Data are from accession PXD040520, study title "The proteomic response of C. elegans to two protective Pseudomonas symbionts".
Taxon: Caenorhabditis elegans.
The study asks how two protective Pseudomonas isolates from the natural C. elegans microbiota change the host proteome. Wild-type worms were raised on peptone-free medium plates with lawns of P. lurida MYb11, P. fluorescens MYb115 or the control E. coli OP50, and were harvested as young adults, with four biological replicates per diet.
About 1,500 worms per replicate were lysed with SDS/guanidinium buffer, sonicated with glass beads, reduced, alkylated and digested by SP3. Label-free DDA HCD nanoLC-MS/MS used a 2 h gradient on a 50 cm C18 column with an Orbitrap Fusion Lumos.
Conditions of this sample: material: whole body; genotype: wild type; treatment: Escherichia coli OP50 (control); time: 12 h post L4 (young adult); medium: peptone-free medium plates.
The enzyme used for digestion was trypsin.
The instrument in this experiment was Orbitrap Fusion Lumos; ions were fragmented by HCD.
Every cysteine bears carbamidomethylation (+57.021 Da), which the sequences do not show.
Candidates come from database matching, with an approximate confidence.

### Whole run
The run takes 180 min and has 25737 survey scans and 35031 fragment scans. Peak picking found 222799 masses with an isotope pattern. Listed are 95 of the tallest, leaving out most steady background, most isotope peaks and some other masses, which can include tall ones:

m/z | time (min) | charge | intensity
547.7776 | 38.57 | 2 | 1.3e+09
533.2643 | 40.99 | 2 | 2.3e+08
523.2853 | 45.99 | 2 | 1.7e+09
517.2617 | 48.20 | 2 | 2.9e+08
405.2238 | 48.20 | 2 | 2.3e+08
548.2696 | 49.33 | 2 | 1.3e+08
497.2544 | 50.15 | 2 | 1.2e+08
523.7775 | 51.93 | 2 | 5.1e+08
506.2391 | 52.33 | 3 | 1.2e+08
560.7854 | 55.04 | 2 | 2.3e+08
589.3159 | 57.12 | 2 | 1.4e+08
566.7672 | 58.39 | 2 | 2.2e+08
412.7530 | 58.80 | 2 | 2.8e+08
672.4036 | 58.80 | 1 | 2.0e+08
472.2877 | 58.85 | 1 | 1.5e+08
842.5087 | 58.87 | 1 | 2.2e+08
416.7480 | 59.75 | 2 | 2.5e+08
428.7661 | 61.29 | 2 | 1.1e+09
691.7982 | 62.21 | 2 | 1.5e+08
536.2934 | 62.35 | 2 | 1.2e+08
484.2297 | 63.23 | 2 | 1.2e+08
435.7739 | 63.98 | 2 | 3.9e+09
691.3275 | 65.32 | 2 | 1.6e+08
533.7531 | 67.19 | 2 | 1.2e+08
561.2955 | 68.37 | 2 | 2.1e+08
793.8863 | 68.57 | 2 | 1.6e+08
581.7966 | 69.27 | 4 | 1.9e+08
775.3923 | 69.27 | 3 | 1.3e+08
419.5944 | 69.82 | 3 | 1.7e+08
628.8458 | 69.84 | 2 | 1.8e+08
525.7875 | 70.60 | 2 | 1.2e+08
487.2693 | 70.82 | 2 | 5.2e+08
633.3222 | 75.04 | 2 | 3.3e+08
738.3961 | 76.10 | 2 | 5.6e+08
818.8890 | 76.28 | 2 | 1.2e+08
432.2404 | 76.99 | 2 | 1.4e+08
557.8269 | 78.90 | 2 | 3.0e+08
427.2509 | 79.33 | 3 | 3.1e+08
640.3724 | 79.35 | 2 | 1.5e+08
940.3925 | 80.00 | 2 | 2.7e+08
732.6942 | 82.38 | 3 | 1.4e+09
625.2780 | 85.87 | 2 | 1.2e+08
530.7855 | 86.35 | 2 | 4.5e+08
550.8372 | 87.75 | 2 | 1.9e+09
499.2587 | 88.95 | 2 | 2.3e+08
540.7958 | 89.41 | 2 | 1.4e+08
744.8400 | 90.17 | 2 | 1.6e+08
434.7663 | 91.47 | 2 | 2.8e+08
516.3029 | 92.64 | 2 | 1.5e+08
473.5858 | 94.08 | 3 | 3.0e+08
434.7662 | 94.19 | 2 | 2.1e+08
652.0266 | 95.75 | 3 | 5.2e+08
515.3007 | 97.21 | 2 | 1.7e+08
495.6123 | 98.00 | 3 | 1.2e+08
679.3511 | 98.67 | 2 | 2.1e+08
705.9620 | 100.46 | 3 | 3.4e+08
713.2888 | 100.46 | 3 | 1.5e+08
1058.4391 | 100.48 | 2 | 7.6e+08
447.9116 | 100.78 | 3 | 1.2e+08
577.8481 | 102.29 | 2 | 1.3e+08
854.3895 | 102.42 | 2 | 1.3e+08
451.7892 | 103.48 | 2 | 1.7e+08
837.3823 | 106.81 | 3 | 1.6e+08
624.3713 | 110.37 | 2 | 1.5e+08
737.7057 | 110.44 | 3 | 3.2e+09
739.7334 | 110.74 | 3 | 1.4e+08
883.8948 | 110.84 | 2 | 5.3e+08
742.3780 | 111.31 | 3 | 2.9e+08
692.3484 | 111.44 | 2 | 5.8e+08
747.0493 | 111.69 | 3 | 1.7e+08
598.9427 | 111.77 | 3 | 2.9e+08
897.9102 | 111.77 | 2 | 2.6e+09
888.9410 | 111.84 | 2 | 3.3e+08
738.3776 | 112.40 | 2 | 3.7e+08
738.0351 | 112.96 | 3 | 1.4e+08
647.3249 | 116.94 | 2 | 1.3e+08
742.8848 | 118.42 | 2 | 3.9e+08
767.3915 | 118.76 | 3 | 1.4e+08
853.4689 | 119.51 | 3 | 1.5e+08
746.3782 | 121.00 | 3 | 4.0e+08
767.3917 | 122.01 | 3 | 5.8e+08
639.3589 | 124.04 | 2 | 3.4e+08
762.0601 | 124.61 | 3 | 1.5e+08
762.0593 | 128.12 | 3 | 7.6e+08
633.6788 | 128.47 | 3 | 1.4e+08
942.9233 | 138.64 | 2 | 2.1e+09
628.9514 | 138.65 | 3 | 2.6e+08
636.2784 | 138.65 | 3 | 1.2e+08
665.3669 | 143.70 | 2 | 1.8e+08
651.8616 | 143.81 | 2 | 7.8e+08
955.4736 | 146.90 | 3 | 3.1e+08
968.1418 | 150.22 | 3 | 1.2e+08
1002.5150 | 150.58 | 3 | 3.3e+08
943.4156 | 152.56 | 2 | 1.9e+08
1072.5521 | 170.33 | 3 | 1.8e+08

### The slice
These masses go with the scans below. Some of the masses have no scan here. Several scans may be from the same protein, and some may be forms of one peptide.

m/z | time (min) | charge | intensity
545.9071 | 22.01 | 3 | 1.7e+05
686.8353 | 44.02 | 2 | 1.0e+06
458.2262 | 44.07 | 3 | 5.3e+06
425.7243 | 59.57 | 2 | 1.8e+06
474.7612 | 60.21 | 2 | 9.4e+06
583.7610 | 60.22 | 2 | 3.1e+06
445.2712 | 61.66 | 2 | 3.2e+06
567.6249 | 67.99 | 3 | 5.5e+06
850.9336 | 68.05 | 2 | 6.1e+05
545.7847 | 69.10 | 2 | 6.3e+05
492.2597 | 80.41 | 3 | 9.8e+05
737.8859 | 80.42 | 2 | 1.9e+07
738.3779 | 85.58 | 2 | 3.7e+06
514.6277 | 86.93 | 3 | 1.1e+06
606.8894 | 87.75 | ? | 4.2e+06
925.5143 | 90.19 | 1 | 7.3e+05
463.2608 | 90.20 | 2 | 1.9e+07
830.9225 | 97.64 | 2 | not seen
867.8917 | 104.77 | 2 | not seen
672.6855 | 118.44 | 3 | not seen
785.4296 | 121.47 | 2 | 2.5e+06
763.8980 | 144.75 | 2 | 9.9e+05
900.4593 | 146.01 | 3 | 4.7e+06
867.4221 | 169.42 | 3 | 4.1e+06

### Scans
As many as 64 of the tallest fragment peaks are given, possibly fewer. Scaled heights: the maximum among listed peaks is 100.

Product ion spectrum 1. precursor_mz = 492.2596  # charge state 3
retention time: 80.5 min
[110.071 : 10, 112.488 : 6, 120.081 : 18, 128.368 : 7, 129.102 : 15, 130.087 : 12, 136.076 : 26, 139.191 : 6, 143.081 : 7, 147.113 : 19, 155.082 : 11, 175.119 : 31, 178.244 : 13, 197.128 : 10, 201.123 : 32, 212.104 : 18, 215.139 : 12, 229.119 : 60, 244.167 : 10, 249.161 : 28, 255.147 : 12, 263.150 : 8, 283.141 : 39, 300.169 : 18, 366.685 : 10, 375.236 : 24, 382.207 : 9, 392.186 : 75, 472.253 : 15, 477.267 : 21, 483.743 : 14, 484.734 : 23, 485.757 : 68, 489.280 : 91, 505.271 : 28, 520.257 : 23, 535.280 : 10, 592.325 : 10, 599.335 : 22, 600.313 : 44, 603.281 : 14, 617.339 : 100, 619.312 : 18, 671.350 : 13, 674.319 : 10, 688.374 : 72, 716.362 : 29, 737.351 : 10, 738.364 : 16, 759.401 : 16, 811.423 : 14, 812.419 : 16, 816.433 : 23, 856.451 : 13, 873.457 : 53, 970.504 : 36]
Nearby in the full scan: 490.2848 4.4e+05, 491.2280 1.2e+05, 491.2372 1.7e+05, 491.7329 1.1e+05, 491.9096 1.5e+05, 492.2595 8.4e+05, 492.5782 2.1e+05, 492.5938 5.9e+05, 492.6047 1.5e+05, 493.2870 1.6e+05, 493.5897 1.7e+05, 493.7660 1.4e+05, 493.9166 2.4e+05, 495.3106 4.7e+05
Peptide: VEYIPGGAAQNSLR
Posterior probability: 0.99
Close rivals: none
From: Adenosine kinase (adk-1, Q93934)
Fragment matches:
136.076 → imm(Y)
143.081 → internal AA
155.082 → internal PG
175.119 → y1
201.123 → a2
212.104 → internal PGG
229.119 → b2
283.141 → internal PGGA
300.169 → y5-H2O²⁺
375.236 → y3
392.186 → b3
472.253 → y4-NH3
485.757 → y10²⁺
489.280 → y4
505.271 → b4
600.313 → y5-NH3
617.339 → y5
671.350 → y6-NH3
688.374 → y6
716.362 → b7
816.433 → y8
873.457 → y9
970.504 → y10

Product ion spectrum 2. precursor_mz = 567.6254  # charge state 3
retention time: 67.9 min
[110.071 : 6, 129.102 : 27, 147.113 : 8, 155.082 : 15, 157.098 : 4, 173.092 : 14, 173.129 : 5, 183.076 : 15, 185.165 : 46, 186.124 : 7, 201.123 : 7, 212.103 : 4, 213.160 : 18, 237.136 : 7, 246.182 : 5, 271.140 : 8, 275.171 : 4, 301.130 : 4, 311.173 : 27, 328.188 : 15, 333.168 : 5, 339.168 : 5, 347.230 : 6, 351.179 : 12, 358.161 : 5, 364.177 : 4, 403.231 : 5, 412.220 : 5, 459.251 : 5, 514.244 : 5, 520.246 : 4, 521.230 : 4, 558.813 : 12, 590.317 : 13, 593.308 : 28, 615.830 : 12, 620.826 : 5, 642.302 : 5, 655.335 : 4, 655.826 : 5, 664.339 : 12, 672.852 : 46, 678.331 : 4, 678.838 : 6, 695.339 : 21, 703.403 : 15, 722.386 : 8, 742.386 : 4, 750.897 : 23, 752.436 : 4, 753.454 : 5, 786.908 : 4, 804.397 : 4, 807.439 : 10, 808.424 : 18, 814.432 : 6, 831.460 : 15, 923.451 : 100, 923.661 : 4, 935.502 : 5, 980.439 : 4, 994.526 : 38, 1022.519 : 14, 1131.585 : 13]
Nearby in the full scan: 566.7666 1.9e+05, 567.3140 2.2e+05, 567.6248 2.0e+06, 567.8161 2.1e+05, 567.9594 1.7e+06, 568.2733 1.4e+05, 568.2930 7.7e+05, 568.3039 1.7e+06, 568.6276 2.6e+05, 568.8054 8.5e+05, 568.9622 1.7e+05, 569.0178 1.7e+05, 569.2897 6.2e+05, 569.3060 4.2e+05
Peptide: EAGVNVHYQINETVK
Posterior probability: 0.99
Close rivals: none
From: Adenosine kinase (adk-1, Q93934)
Fragment matches:
110.071 → imm(H)
129.102 → y1-H2O
147.113 → y1
173.092 → a2
183.076 → b2-H2O
246.182 → y2
271.140 → internal GVN
339.168 → b4-H2O
347.230 → y3
351.179 → internal NVH
459.251 → y4-NH3
514.244 → internal NVHY
590.317 → y5
615.830 → y10²⁺
664.339 → y11-NH3²⁺
672.852 → y11²⁺
703.403 → y6
722.386 → y12²⁺
742.386 → y13-NH3²⁺
750.897 → y13²⁺
814.432 → y7-NH3
831.460 → y7
994.526 → y8
1131.585 → y9
Likely interfering peptide: LVDIEYQQK (2+, m/z 568.30): b2 213.160, y2 275.171, b3 328.188, y3 403.231, y5 695.339, y6 808.424, y7 923.451, y8 1022.519

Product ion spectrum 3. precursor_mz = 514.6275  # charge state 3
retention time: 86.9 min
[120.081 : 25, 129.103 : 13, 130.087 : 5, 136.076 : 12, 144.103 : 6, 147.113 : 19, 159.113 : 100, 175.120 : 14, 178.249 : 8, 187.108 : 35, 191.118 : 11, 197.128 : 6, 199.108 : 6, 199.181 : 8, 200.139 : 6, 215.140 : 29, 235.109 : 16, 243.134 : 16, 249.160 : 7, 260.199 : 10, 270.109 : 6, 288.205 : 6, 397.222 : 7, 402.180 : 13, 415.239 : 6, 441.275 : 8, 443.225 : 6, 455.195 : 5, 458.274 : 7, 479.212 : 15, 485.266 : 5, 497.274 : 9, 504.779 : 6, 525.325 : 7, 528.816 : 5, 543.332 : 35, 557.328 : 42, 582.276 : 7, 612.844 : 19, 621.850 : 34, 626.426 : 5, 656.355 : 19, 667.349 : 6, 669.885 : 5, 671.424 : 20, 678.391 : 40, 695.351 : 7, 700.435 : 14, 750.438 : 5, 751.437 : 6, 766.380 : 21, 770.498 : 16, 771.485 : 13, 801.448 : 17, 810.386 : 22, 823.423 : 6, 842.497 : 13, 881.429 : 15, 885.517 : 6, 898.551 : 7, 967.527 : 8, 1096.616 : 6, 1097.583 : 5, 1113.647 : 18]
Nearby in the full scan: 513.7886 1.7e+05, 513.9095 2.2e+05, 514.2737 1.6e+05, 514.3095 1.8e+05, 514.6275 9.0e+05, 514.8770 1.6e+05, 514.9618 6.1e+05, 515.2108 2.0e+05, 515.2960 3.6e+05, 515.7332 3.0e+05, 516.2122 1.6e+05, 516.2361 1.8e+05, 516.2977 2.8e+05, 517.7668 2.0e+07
Peptide: SVLEGGTQVKPWLK
Posterior probability: 0.99
Close rivals: none
From: Uncharacterized protein F08B12.4 (F08B12.4, Q19191)
Fragment matches:
129.103 → y1-H2O
130.087 → y1-NH3
147.113 → y1
159.113 → a2
187.108 → b2
215.140 → internal LE-CO
243.134 → internal LE
260.199 → y2
525.325 → y4-H2O
528.816 → y9²⁺
543.332 → y4
557.328 → y10²⁺
612.844 → y11-H2O²⁺
621.850 → y11²⁺
669.885 → y12-NH3²⁺
671.424 → y5
678.391 → y12²⁺
770.498 → y6
898.551 → y7
1096.616 → b11
1113.647 → y10

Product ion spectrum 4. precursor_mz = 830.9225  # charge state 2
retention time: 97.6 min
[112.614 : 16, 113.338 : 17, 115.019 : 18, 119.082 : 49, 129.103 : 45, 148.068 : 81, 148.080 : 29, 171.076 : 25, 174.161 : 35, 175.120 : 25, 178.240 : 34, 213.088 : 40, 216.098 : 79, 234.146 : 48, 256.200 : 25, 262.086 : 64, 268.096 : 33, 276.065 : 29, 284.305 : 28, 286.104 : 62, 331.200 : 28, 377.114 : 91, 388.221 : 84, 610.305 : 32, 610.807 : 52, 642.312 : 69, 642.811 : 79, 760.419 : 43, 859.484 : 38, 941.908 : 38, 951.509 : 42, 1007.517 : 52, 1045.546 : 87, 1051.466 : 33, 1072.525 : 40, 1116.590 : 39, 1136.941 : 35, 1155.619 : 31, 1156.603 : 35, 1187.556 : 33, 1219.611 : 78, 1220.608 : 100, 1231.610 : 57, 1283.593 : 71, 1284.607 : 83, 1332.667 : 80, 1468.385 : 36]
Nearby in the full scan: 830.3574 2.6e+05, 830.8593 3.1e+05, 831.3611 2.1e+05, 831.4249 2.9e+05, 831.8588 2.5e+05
Peptide: SAGLTDAADVTASIGPSK
Posterior probability: 0.99
Close rivals: none
From: BCAS3 WD40 domain-containing protein (CELE_F56C9.10, A0A486WY26)
Fragment matches:
129.103 → y1-H2O
216.098 → b3
234.146 → y2
331.200 → y3
388.221 → y4
760.419 → y8
859.484 → y9
1045.546 → y11
1116.590 → y12
1231.610 → y13
1332.667 → y14

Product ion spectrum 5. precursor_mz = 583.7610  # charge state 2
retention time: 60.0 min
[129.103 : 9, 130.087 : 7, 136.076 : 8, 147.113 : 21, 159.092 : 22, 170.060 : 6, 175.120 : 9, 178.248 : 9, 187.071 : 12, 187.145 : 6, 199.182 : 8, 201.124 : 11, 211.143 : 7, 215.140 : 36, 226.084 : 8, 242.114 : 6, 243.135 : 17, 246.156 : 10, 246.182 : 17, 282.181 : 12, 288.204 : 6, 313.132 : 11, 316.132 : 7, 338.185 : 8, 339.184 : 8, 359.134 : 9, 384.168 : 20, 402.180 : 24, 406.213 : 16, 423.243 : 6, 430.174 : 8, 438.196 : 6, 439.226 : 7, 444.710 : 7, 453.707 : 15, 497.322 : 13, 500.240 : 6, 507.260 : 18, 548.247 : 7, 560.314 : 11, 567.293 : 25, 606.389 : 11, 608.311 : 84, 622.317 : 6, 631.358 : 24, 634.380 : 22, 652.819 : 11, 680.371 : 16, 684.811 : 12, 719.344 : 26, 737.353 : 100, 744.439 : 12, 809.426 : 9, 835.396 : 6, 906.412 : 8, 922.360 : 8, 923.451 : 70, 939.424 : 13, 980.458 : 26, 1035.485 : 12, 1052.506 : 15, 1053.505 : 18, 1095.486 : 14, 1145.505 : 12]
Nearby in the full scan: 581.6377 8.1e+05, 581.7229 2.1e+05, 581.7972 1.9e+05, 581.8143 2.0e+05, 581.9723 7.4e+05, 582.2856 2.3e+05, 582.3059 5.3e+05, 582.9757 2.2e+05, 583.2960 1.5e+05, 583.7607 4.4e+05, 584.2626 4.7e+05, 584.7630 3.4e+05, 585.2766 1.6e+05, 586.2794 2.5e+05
Peptide: AN(+0.98)GWETTCVK
Posterior probability: 0.99
Close rivals: none
From: Adenosine kinase (adk-1, Q93934)
Fragment matches:
129.103 → y1-H2O
130.087 → y1-NH3
147.113 → y1
159.092 → imm(W)
187.071 → b2
226.084 → b3-H2O
246.182 → y2
316.132 → internal WE
359.134 → internal N(+0.98)GW
402.180 → a4
406.213 → y3
430.174 → b4
453.707 → y7-NH3²⁺
507.260 → y4
548.247 → y9²⁺
608.311 → y5
719.344 → y6-H2O
737.353 → y6
906.412 → y7-NH3
980.458 → y8
1095.486 → y9

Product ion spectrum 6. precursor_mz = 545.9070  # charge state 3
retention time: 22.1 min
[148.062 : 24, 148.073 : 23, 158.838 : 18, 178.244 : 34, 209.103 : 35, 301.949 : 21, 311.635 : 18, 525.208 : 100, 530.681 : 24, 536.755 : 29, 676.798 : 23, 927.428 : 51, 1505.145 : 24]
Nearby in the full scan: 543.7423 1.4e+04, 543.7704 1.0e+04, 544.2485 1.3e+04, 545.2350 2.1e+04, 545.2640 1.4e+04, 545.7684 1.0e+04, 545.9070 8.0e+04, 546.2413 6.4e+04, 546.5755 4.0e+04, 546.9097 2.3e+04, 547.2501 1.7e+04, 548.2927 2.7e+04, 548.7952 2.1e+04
Peptide: HASDNPSCSEEFKK
Posterior probability: 0.90
Close rivals: none
From: DUF19 domain-containing protein (CELE_F55B11.2, O17891)
Fragment matches:
209.103 → b2
311.635 → b6²⁺
525.208 → b5
927.428 → y7

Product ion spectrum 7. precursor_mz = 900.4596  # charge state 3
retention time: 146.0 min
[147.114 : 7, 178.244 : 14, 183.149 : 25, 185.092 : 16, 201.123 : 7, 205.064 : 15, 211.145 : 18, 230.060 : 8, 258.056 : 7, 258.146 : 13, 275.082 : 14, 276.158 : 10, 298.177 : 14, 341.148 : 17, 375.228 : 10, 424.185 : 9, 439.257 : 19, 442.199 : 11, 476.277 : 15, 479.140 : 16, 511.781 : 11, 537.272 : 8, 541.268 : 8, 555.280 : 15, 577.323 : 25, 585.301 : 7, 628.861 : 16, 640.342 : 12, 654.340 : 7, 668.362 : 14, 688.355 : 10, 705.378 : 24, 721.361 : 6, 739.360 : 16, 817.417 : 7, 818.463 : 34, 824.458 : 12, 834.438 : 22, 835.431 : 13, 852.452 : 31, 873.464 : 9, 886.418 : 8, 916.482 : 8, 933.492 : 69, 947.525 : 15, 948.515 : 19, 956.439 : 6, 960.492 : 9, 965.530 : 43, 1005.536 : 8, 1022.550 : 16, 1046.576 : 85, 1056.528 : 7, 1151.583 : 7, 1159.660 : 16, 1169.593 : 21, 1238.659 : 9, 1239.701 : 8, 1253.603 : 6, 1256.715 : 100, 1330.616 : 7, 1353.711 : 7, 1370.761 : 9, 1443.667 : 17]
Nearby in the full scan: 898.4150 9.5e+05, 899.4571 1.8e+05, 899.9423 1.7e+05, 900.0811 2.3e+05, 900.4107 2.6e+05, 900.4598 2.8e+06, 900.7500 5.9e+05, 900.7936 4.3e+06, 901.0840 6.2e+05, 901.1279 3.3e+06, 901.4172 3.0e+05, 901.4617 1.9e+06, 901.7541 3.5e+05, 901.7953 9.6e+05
Peptide: SPLPENTLIGM(+15.99)CNPLLDIQTTVEK
Posterior probability: 0.99
Close rivals: none
From: Adenosine kinase (adk-1, Q93934)
Fragment matches:
147.114 → y1
183.149 → internal PL-CO
185.092 → b2
201.123 → internal TV
205.064 → internal GM(+15.99)
211.145 → internal PL
258.146 → y2-H2O
275.082 → internal CN
276.158 → y2
298.177 → b3
341.148 → internal PEN
375.228 → y3
439.257 → internal PLLD
476.277 → y4
479.140 → internal GM(+15.99)CN
555.280 → internal PENTL
577.323 → y5
628.861 → y11²⁺
668.362 → internal PENTLI
688.355 → y6-NH3
705.378 → y6
721.361 → b7-H2O
739.360 → b7
818.463 → y7
824.458 → a8
834.438 → b8-H2O
835.431 → b8-NH3
852.452 → b8
933.492 → y8
947.525 → b9-H2O
948.515 → b9-NH3
965.530 → b9
1005.536 → b10-NH3
1022.550 → b10
1046.576 → y9
1151.583 → b11-H2O
1159.660 → y10
1169.593 → b11
1239.701 → y11-NH3
1256.715 → y11
1353.711 → y12-NH3
1370.761 → y12
1443.667 → b13

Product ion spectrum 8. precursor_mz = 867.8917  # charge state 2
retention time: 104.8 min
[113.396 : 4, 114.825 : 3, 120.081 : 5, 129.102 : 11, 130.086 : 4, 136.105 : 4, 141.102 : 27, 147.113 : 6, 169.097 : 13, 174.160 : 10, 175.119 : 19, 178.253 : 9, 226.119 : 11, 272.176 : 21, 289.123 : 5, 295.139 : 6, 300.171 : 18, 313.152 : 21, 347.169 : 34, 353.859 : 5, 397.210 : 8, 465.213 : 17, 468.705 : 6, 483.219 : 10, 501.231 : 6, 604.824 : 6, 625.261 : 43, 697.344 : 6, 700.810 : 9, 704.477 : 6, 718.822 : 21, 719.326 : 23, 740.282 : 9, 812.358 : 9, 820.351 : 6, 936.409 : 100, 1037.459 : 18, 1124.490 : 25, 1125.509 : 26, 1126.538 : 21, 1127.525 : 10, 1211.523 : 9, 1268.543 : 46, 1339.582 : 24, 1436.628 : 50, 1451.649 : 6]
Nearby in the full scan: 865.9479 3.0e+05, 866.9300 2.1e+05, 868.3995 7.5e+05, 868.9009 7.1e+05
Peptide: no confident match

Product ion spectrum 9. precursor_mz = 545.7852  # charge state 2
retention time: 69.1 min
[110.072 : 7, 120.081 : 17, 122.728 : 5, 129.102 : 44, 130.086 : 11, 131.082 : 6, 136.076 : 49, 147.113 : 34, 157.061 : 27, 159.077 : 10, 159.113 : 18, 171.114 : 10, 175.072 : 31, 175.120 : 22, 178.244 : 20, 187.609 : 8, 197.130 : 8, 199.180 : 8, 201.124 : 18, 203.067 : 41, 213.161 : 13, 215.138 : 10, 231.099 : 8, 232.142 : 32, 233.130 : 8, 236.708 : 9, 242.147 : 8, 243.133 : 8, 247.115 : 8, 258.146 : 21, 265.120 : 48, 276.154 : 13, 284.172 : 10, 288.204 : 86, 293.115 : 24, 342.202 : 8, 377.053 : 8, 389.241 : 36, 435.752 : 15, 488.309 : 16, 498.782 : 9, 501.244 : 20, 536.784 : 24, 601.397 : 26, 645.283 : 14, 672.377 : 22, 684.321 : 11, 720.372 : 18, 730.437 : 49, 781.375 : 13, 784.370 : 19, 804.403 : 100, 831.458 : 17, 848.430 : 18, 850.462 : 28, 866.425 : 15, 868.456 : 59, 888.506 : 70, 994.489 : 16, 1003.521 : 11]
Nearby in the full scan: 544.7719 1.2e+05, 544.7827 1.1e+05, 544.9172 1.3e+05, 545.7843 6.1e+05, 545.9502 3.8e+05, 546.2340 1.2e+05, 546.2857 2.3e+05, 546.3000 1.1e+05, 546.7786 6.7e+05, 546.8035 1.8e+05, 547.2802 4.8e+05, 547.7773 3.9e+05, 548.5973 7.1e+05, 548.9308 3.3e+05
Peptide: SDGTELVLEK
Posterior probability: 0.99
Close rivals: none
From: Piwi-like protein (sago-1, A0A0T7CIX3)
Fragment matches:
129.102 → y1-H2O
130.086 → y1-NH3
147.113 → y1
175.072 → a2
203.067 → b2
258.146 → y2-H2O
276.154 → y2
342.202 → internal ELV
389.241 → y3
435.752 → y8-H2O²⁺
488.309 → y4
536.784 → prec-H2O²⁺
601.397 → y5
684.321 → b7-H2O
730.437 → y6
888.506 → y8

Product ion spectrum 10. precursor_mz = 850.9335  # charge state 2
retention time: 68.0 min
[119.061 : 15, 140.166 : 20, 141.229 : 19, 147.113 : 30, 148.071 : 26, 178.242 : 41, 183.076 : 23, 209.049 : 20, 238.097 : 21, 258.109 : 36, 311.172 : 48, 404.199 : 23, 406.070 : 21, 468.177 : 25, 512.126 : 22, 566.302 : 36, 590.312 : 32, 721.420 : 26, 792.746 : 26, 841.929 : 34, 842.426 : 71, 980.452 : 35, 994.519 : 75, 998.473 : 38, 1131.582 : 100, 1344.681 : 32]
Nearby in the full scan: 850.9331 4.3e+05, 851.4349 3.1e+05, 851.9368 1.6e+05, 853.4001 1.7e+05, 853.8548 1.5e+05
The same neutral mass as scan 2, at another charge and at about the same time. Recurring here: scan 2's y1, y5, y8 and y9.
Peptide: EAGVNVHYQINETVK
Posterior probability: 0.99
Close rivals: none
From: Adenosine kinase (adk-1, Q93934)
Fragment matches:
147.113 → y1
183.076 → b2-H2O
258.109 → b3
566.302 → y9²⁺
590.312 → y5
841.929 → prec-H2O²⁺
842.426 → prec-NH3²⁺
980.452 → b9-H2O
994.519 → y8
998.473 → b9
1131.582 → y9
1344.681 → y11

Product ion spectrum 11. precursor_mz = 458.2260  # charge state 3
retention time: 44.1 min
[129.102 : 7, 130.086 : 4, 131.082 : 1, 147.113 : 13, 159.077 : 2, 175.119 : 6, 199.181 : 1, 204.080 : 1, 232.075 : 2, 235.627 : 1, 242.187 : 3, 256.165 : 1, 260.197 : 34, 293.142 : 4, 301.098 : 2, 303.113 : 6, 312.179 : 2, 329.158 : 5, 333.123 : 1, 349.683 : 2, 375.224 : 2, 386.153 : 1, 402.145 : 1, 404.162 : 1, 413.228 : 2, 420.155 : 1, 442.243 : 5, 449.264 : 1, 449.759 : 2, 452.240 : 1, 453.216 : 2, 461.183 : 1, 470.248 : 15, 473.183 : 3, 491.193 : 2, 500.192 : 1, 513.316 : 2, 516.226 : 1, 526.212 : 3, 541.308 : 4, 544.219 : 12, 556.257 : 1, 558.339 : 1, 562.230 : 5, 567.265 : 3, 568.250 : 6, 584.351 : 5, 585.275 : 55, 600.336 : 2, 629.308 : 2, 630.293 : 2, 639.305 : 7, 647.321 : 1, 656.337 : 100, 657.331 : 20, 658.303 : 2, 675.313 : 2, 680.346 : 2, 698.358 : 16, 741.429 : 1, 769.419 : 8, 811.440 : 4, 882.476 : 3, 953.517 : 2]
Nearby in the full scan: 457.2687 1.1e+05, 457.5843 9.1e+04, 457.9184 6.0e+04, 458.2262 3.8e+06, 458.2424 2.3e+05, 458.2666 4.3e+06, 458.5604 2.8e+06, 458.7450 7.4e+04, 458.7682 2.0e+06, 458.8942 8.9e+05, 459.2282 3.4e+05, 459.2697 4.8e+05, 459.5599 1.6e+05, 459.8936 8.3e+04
Peptide: TGTCAALIN(+0.98)GTHR
Posterior probability: 0.99
Close rivals: none
From: Adenosine kinase (adk-1, Q93934)
Fragment matches:
131.082 → a2
159.077 → b2
175.119 → y1
235.627 → y4²⁺
256.165 → internal AAL
293.142 → y5²⁺
303.113 → internal CAA
312.179 → y2
333.123 → internal TCA
349.683 → y6²⁺
402.145 → b4-H2O
404.162 → internal TCAA
413.228 → y3
420.155 → b4
452.240 → y4-H2O
453.216 → y4-NH3
470.248 → y4
473.183 → b5-H2O
491.193 → b5
544.219 → b6-H2O
562.230 → b6
567.265 → y5-H2O
568.250 → y5-NH3
585.275 → y5
647.321 → a7
675.313 → b7
680.346 → y6-H2O
698.358 → y6
811.440 → y7
882.476 → y8
953.517 → y9

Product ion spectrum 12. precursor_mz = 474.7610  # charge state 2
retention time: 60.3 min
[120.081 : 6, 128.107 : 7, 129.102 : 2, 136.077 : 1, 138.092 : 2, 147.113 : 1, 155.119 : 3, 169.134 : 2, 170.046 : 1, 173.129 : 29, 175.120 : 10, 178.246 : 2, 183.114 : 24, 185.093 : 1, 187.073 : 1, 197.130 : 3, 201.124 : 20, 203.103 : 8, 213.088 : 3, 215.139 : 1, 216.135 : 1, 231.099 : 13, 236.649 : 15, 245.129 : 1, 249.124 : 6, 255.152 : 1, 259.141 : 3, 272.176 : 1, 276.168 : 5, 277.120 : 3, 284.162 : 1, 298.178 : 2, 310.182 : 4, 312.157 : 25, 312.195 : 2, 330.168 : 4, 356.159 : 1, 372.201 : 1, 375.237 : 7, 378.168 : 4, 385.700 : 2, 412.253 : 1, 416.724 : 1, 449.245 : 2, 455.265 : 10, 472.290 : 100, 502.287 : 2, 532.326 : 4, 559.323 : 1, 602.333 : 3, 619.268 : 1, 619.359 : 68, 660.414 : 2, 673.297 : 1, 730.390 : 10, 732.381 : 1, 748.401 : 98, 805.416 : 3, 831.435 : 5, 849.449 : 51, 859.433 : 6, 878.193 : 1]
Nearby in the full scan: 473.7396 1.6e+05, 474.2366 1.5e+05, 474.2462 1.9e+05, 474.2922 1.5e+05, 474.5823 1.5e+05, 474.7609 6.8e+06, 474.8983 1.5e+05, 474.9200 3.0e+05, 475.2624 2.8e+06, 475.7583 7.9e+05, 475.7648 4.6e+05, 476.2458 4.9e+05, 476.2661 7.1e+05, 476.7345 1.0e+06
Peptide: VTEFPVTR
Posterior probability: 0.99
Close rivals: none
From: Adenosine kinase (adk-1, Q93934)
Fragment matches:
120.081 → imm(F)
169.134 → internal PV-CO
173.129 → a2
175.120 → y1
183.114 → b2-H2O
197.130 → internal PV
201.124 → b2
203.103 → internal TE-CO
213.088 → internal TE-H2O
231.099 → internal TE
236.649 → y4²⁺
245.129 → internal FP
249.124 → internal EF-CO
259.141 → y2-NH3
276.168 → y2
277.120 → internal EF
298.178 → internal PVT
310.182 → y5²⁺
312.157 → b3-H2O
330.168 → b3
375.237 → y3
378.168 → internal TEF
455.265 → y4-NH3
472.290 → y4
602.333 → y5-NH3
619.359 → y5
730.390 → y6-H2O
748.401 → y6
831.435 → y7-H2O
849.449 → y7

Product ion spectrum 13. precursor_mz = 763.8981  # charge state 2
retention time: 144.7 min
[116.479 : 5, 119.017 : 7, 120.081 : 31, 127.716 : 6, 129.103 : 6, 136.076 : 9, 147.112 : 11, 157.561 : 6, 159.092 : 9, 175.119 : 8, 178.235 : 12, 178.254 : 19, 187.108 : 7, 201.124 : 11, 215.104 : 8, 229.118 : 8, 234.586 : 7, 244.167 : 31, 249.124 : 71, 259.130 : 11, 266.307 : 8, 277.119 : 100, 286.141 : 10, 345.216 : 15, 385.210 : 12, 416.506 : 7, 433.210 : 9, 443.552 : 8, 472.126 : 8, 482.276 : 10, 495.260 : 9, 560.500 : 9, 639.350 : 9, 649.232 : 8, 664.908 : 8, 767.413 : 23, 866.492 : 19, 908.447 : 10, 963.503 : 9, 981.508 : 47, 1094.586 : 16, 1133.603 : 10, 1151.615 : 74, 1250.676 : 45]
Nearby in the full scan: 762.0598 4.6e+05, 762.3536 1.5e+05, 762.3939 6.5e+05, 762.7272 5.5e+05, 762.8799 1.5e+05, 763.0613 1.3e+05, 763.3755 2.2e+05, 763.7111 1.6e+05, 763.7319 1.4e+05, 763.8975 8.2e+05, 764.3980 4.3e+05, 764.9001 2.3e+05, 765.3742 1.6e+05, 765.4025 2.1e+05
Peptide: FEVGLDVQFFTPK
Posterior probability: 0.99
Close rivals: none
From: Heat shock protein Hsp-12.2 (hsp-12.2, P34328)
Fragment matches:
120.081 → imm(F)
129.103 → y1-H2O
147.112 → y1
187.108 → internal DV-CO
201.124 → internal EV-CO
215.104 → internal DV
229.118 → internal EV
244.167 → y2
249.124 → a2
277.119 → b2
286.141 → internal EVG
345.216 → y3
385.210 → internal VGLD
433.210 → b4
639.350 → y5
767.413 → y6
866.492 → y7
963.503 → y8-H2O
981.508 → y8
1094.586 → y9
1133.603 → y10-H2O
1151.615 → y10
1250.676 → y11

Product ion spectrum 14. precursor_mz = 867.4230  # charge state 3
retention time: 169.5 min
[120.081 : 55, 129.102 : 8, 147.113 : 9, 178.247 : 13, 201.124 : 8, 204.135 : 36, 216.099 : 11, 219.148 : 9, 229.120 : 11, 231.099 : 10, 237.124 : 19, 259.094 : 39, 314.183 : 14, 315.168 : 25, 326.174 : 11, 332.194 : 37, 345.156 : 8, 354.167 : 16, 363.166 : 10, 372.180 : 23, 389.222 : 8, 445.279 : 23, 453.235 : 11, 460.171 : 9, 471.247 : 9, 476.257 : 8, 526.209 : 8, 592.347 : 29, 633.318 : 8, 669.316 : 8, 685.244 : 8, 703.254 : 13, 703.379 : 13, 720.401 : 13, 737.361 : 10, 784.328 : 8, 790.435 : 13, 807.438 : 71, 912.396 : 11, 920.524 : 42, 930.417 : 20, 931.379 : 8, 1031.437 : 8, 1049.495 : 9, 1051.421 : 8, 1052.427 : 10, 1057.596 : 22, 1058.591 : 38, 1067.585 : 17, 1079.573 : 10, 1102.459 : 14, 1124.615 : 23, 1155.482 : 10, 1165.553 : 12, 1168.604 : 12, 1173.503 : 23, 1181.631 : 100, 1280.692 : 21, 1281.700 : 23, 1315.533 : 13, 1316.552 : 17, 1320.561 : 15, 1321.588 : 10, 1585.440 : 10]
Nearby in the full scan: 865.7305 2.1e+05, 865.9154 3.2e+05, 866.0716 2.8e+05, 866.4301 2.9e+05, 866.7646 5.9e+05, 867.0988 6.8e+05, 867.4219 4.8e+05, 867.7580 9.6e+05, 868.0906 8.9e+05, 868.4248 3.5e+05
Peptide: EEIVDTN(+0.98)GAGDAFVGGFLSQFIQGK
Posterior probability: 0.95
Close rivals: none
From: Adenosine kinase (adk-1, Q93934)
Fragment matches:
120.081 → imm(F)
129.102 → y1-H2O
147.113 → y1
201.124 → internal LS
204.135 → y2
216.099 → internal SQ
231.099 → a2
259.094 → b2
314.183 → y3-H2O
315.168 → y3-NH3
332.194 → y3
345.156 → internal SQF-H2O
354.167 → b3-H2O
363.166 → internal SQF
372.180 → b3
389.222 → internal QFI
445.279 → y4
453.235 → b4-H2O
471.247 → b4
592.347 → y5
669.316 → b6-H2O
703.379 → y6-NH3
720.401 → y6
807.438 → y7
912.396 → b9-H2O
920.524 → y8
930.417 → b9
1067.585 → y9
1102.459 → b11
1124.615 → y10
1155.482 → b12-H2O
1173.503 → b12
1181.631 → y11
1280.692 → y12
1281.700 → y12 isotope
1320.561 → b13

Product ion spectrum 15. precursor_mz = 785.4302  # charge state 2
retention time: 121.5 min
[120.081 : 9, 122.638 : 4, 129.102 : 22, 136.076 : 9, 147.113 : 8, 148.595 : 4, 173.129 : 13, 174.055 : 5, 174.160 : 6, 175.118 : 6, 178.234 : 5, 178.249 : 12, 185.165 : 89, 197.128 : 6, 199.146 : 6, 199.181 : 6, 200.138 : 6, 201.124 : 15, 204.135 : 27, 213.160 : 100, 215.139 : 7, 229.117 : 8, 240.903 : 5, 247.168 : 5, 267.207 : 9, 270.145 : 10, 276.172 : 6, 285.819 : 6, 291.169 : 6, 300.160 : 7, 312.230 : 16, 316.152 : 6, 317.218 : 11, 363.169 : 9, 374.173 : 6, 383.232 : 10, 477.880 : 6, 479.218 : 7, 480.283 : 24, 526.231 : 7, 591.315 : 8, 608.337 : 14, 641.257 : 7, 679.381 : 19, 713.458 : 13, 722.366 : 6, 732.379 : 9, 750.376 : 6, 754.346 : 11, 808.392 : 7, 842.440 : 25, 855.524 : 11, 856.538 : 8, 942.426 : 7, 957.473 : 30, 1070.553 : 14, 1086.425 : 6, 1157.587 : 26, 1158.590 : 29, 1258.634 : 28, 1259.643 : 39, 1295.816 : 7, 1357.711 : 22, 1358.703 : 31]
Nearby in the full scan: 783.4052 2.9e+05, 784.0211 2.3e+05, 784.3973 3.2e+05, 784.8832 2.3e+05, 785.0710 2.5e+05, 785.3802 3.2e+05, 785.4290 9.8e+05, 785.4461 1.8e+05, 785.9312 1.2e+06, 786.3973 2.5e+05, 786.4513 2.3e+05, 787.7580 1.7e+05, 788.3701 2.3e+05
Peptide: IVVTSLDYAQYIGK
Posterior probability: 0.99
Close rivals: none
From: DUF19 domain-containing protein (CELE_F55B11.2, O17891)
Fragment matches:
129.102 → y1-H2O
136.076 → imm(Y)
147.113 → y1
173.129 → internal VT-CO
185.165 → a2
199.146 → internal VV
201.124 → internal VT
204.135 → y2
213.160 → b2
229.117 → internal LD
312.230 → b3
316.152 → internal SLD
317.218 → y3
363.169 → internal YAQ
479.218 → internal SLDY
480.283 → y4
526.231 → internal YAQY
591.315 → y5-NH3
608.337 → y5
679.381 → y6
842.440 → y7
957.473 → y8
1070.553 → y9
1157.587 → y10
1158.590 → y10 isotope
1258.634 → y11
1259.643 → y11 isotope
1357.711 → y12
1358.703 → y12 isotope

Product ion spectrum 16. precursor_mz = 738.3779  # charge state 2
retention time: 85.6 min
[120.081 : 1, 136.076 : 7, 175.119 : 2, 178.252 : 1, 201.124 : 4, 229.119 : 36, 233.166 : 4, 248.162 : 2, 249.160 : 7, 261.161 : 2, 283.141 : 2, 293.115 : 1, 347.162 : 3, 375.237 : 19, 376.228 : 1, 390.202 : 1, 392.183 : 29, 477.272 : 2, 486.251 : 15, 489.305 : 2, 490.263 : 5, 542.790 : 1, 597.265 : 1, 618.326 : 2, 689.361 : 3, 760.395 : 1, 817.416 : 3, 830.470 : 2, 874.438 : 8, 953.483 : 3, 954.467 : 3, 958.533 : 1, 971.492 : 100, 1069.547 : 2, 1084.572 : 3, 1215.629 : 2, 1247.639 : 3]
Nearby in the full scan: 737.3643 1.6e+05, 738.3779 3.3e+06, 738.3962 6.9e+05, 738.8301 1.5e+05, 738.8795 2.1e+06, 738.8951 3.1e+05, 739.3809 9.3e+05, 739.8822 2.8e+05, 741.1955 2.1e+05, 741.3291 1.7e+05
Relative to scan 1, the neutral mass is about 0.98 Da heavier. Recurring here: that scan's b2, b3, y1 and y3. Moved by the same mass: that scan's y4 to 490.263, y5 to 618.326, y6 to 689.361, y8 to 817.416, y9 to 874.438.
Peptide: VEYIPGGAAQN(+0.98)SLR
Posterior probability: 0.98
Close rivals: none
From: Adenosine kinase (adk-1, Q93934)
Fragment matches:
136.076 → imm(Y)
175.119 → y1
201.124 → a2
229.119 → b2
283.141 → internal PGGA
293.115 → internal EY
375.237 → y3
392.183 → b3
486.251 → y10²⁺
490.263 → y4
542.790 → y11²⁺
618.326 → y5
689.361 → y6
760.395 → y7
817.416 → y8
874.438 → y9
953.483 → y10-H2O
954.467 → y10-NH3
971.492 → y10
1084.572 → y11
1247.639 → y12

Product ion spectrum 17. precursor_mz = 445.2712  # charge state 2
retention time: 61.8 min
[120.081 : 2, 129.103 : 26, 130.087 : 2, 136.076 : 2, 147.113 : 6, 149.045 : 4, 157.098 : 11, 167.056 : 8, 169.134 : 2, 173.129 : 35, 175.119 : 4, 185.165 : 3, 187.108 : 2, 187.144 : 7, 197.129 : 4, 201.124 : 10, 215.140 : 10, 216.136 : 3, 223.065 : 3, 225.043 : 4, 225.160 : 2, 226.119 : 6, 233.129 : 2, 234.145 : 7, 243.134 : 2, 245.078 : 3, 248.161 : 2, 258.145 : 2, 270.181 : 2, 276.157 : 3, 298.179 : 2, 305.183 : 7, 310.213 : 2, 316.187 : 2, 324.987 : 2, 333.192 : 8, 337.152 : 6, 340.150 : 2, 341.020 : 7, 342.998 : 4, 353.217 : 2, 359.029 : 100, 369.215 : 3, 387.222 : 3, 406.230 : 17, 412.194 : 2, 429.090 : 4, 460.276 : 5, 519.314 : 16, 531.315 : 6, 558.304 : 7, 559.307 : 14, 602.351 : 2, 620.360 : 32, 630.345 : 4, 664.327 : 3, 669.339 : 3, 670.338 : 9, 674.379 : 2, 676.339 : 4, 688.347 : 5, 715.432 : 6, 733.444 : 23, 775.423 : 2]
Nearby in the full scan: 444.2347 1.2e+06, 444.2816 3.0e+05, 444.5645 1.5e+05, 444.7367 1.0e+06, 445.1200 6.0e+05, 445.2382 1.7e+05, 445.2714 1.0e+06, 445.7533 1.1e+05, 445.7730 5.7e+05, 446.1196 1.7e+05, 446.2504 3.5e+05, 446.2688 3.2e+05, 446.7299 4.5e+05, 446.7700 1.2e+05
Peptide: GVLTITASK
Posterior probability: 0.99
Close rivals: none
From: Heat shock protein Hsp-12.2 (hsp-12.2, P34328)
Fragment matches:
129.103 → a2
130.087 → y1-NH3
147.113 → y1
157.098 → b2
216.136 → y2-H2O
234.145 → y2
270.181 → b3
298.179 → internal TIT-H2O
305.183 → y3
316.187 → internal TIT
353.217 → b4-H2O
387.222 → internal TITA
406.230 → y4
519.314 → y5
602.351 → y6-H2O
620.360 → y6
715.432 → y7-H2O
733.444 → y7

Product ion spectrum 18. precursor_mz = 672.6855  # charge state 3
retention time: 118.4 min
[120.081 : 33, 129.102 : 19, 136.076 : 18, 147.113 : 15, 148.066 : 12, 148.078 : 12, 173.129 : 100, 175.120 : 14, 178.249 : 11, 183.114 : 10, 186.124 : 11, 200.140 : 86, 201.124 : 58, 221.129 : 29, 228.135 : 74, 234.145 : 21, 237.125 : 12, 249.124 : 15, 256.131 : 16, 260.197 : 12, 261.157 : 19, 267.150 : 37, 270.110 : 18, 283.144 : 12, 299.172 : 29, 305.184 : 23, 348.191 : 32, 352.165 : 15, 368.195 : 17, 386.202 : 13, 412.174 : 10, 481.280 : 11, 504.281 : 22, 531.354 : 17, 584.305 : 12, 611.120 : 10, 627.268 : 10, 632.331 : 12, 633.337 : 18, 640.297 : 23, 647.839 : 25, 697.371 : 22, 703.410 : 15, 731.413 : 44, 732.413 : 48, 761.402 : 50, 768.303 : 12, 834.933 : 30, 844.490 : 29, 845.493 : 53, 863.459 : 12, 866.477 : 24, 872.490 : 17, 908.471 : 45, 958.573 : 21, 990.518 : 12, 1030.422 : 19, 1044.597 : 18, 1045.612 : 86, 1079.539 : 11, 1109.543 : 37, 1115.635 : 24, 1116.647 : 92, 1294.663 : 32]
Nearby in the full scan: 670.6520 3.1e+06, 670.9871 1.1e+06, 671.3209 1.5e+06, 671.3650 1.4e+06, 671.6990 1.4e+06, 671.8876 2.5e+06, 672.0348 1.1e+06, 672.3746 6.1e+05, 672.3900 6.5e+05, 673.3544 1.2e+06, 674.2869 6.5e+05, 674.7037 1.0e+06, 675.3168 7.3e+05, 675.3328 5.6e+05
Peptide: TVFFGAVGKDQYGDLLASK
Posterior probability: 0.99
Close rivals: none
From: Adenosine kinase (adk-1, Q93934)
Fragment matches:
120.081 → imm(F)
129.102 → y1-H2O
136.076 → imm(Y)
147.113 → y1
173.129 → a2
183.114 → b2-H2O
201.124 → b2
234.145 → y2
305.184 → y3
348.191 → b3
352.165 → internal FFG
531.354 → y5
647.839 → y12²⁺
697.371 → y13²⁺
703.410 → y7
761.402 → y15²⁺
834.933 → y16²⁺
866.477 → y8
908.471 → y17²⁺
1109.543 → y10
1294.663 → y12
Likely interfering peptide: NLASLIVQGVSNK (2+, m/z 671.89): b2 228.135, y2 261.157, b3 299.172, b4 386.202, y5 504.281, y8 844.490

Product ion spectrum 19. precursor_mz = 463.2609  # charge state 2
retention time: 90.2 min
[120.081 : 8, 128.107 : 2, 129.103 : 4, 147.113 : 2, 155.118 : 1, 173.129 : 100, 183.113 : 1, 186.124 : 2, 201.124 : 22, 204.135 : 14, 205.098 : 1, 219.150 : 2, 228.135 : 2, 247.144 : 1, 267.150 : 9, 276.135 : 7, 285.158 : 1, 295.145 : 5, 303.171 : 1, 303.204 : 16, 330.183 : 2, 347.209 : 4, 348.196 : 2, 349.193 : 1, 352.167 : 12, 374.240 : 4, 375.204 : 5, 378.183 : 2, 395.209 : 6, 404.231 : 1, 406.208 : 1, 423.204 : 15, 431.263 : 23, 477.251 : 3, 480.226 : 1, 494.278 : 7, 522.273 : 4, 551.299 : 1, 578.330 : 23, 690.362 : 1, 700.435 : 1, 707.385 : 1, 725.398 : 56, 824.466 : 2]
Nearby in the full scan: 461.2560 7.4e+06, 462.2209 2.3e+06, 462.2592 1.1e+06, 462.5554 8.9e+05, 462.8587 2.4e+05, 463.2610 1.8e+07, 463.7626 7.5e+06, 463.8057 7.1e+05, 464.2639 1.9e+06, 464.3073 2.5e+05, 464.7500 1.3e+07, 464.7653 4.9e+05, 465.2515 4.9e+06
Against scan 18, this peptide measures about 1090.53 Da lighter. Recurring here: scan 18's b2, b3 and y1. Shifted by that mass: scan 18's y12 to 204.135 (y2 here).
Peptide: TVFFGAVGK
Posterior probability: 0.99
Close rivals: none
From: Adenosine kinase (adk-1, Q93934)
Fragment matches:
120.081 → imm(F)
129.103 → y1-H2O
147.113 → y1
173.129 → a2
183.113 → b2-H2O
186.124 → y2-H2O
201.124 → b2
204.135 → y2
205.098 → internal FG
219.150 → internal VF-CO
228.135 → internal GAV
247.144 → internal VF
267.150 → internal FF-CO
276.135 → internal FGA
285.158 → internal GAVG
295.145 → internal FF
303.204 → y3
330.183 → b3-H2O
348.196 → b3
352.167 → internal FFG
374.240 → y4
375.204 → internal FGAV
423.204 → internal FFGA
431.263 → y5
477.251 → b4-H2O
578.330 → y6
725.398 → y7
824.466 → y8

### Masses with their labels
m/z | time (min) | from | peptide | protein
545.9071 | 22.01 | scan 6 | HASDNPSCSEEFKK | DUF19 domain-containing protein (O17891)
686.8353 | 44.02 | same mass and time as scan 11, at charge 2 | TGTCAALIN(+0.98)GTHR | adk-1
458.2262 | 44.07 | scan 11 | TGTCAALIN(+0.98)GTHR | adk-1
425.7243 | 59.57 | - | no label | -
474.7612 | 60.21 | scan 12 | VTEFPVTR | adk-1
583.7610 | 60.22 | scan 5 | AN(+0.98)GWETTCVK | adk-1
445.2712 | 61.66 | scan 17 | GVLTITASK | hsp-12.2
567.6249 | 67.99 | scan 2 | EAGVNVHYQINETVK | adk-1
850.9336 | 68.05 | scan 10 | EAGVNVHYQINETVK | adk-1
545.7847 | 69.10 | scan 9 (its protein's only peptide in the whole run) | SDGTELVLEK | sago-1 (rests on one peptide)
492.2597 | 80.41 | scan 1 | VEYIPGGAAQNSLR | adk-1
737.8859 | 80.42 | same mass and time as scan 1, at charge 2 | VEYIPGGAAQNSLR | adk-1
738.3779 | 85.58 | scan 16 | VEYIPGGAAQN(+0.98)SLR | adk-1
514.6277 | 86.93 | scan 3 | SVLEGGTQVKPWLK | F08B12.4
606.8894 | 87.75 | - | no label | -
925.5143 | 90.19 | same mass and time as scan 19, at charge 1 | TVFFGAVGK | adk-1
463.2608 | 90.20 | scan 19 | TVFFGAVGK | adk-1
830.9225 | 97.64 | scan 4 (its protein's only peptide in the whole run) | SAGLTDAADVTASIGPSK | BCAS3 WD40 domain-containing protein (A0A486WY26) (rests on one peptide)
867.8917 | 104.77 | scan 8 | no label | -
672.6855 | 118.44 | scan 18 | TVFFGAVGKDQYGDLLASK | adk-1
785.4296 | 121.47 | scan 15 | IVVTSLDYAQYIGK | DUF19 domain-containing protein (O17891)
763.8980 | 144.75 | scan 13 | FEVGLDVQFFTPK | hsp-12.2
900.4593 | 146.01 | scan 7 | SPLPENTLIGM(+15.99)CNPLLDIQTTVEK | adk-1
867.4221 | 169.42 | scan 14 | EEIVDTN(+0.98)GAGDAFVGGFLSQFIQGK | adk-1

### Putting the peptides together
- Scans 1, 2, 5, 7, 10, 11, 12, 14, 16, 18 and 19: 9 peptides of Adenosine kinase (adk-1, Q93934). These scans cover residues 2-25, 58-71, 83-101, 104-131, 231-240, 276-283 and 287-311 of its 342 residues.
- Scans 6 and 15: 2 peptides of DUF19 domain-containing protein (CELE_F55B11.2, O17891). These scans cover residues 28-41 and 100-113 of its 220 residues.
- Scans 13 and 17: 2 peptides of Heat shock protein Hsp-12.2 (hsp-12.2, P34328). These scans cover residues 34-46 and 100-108 of its 110 residues.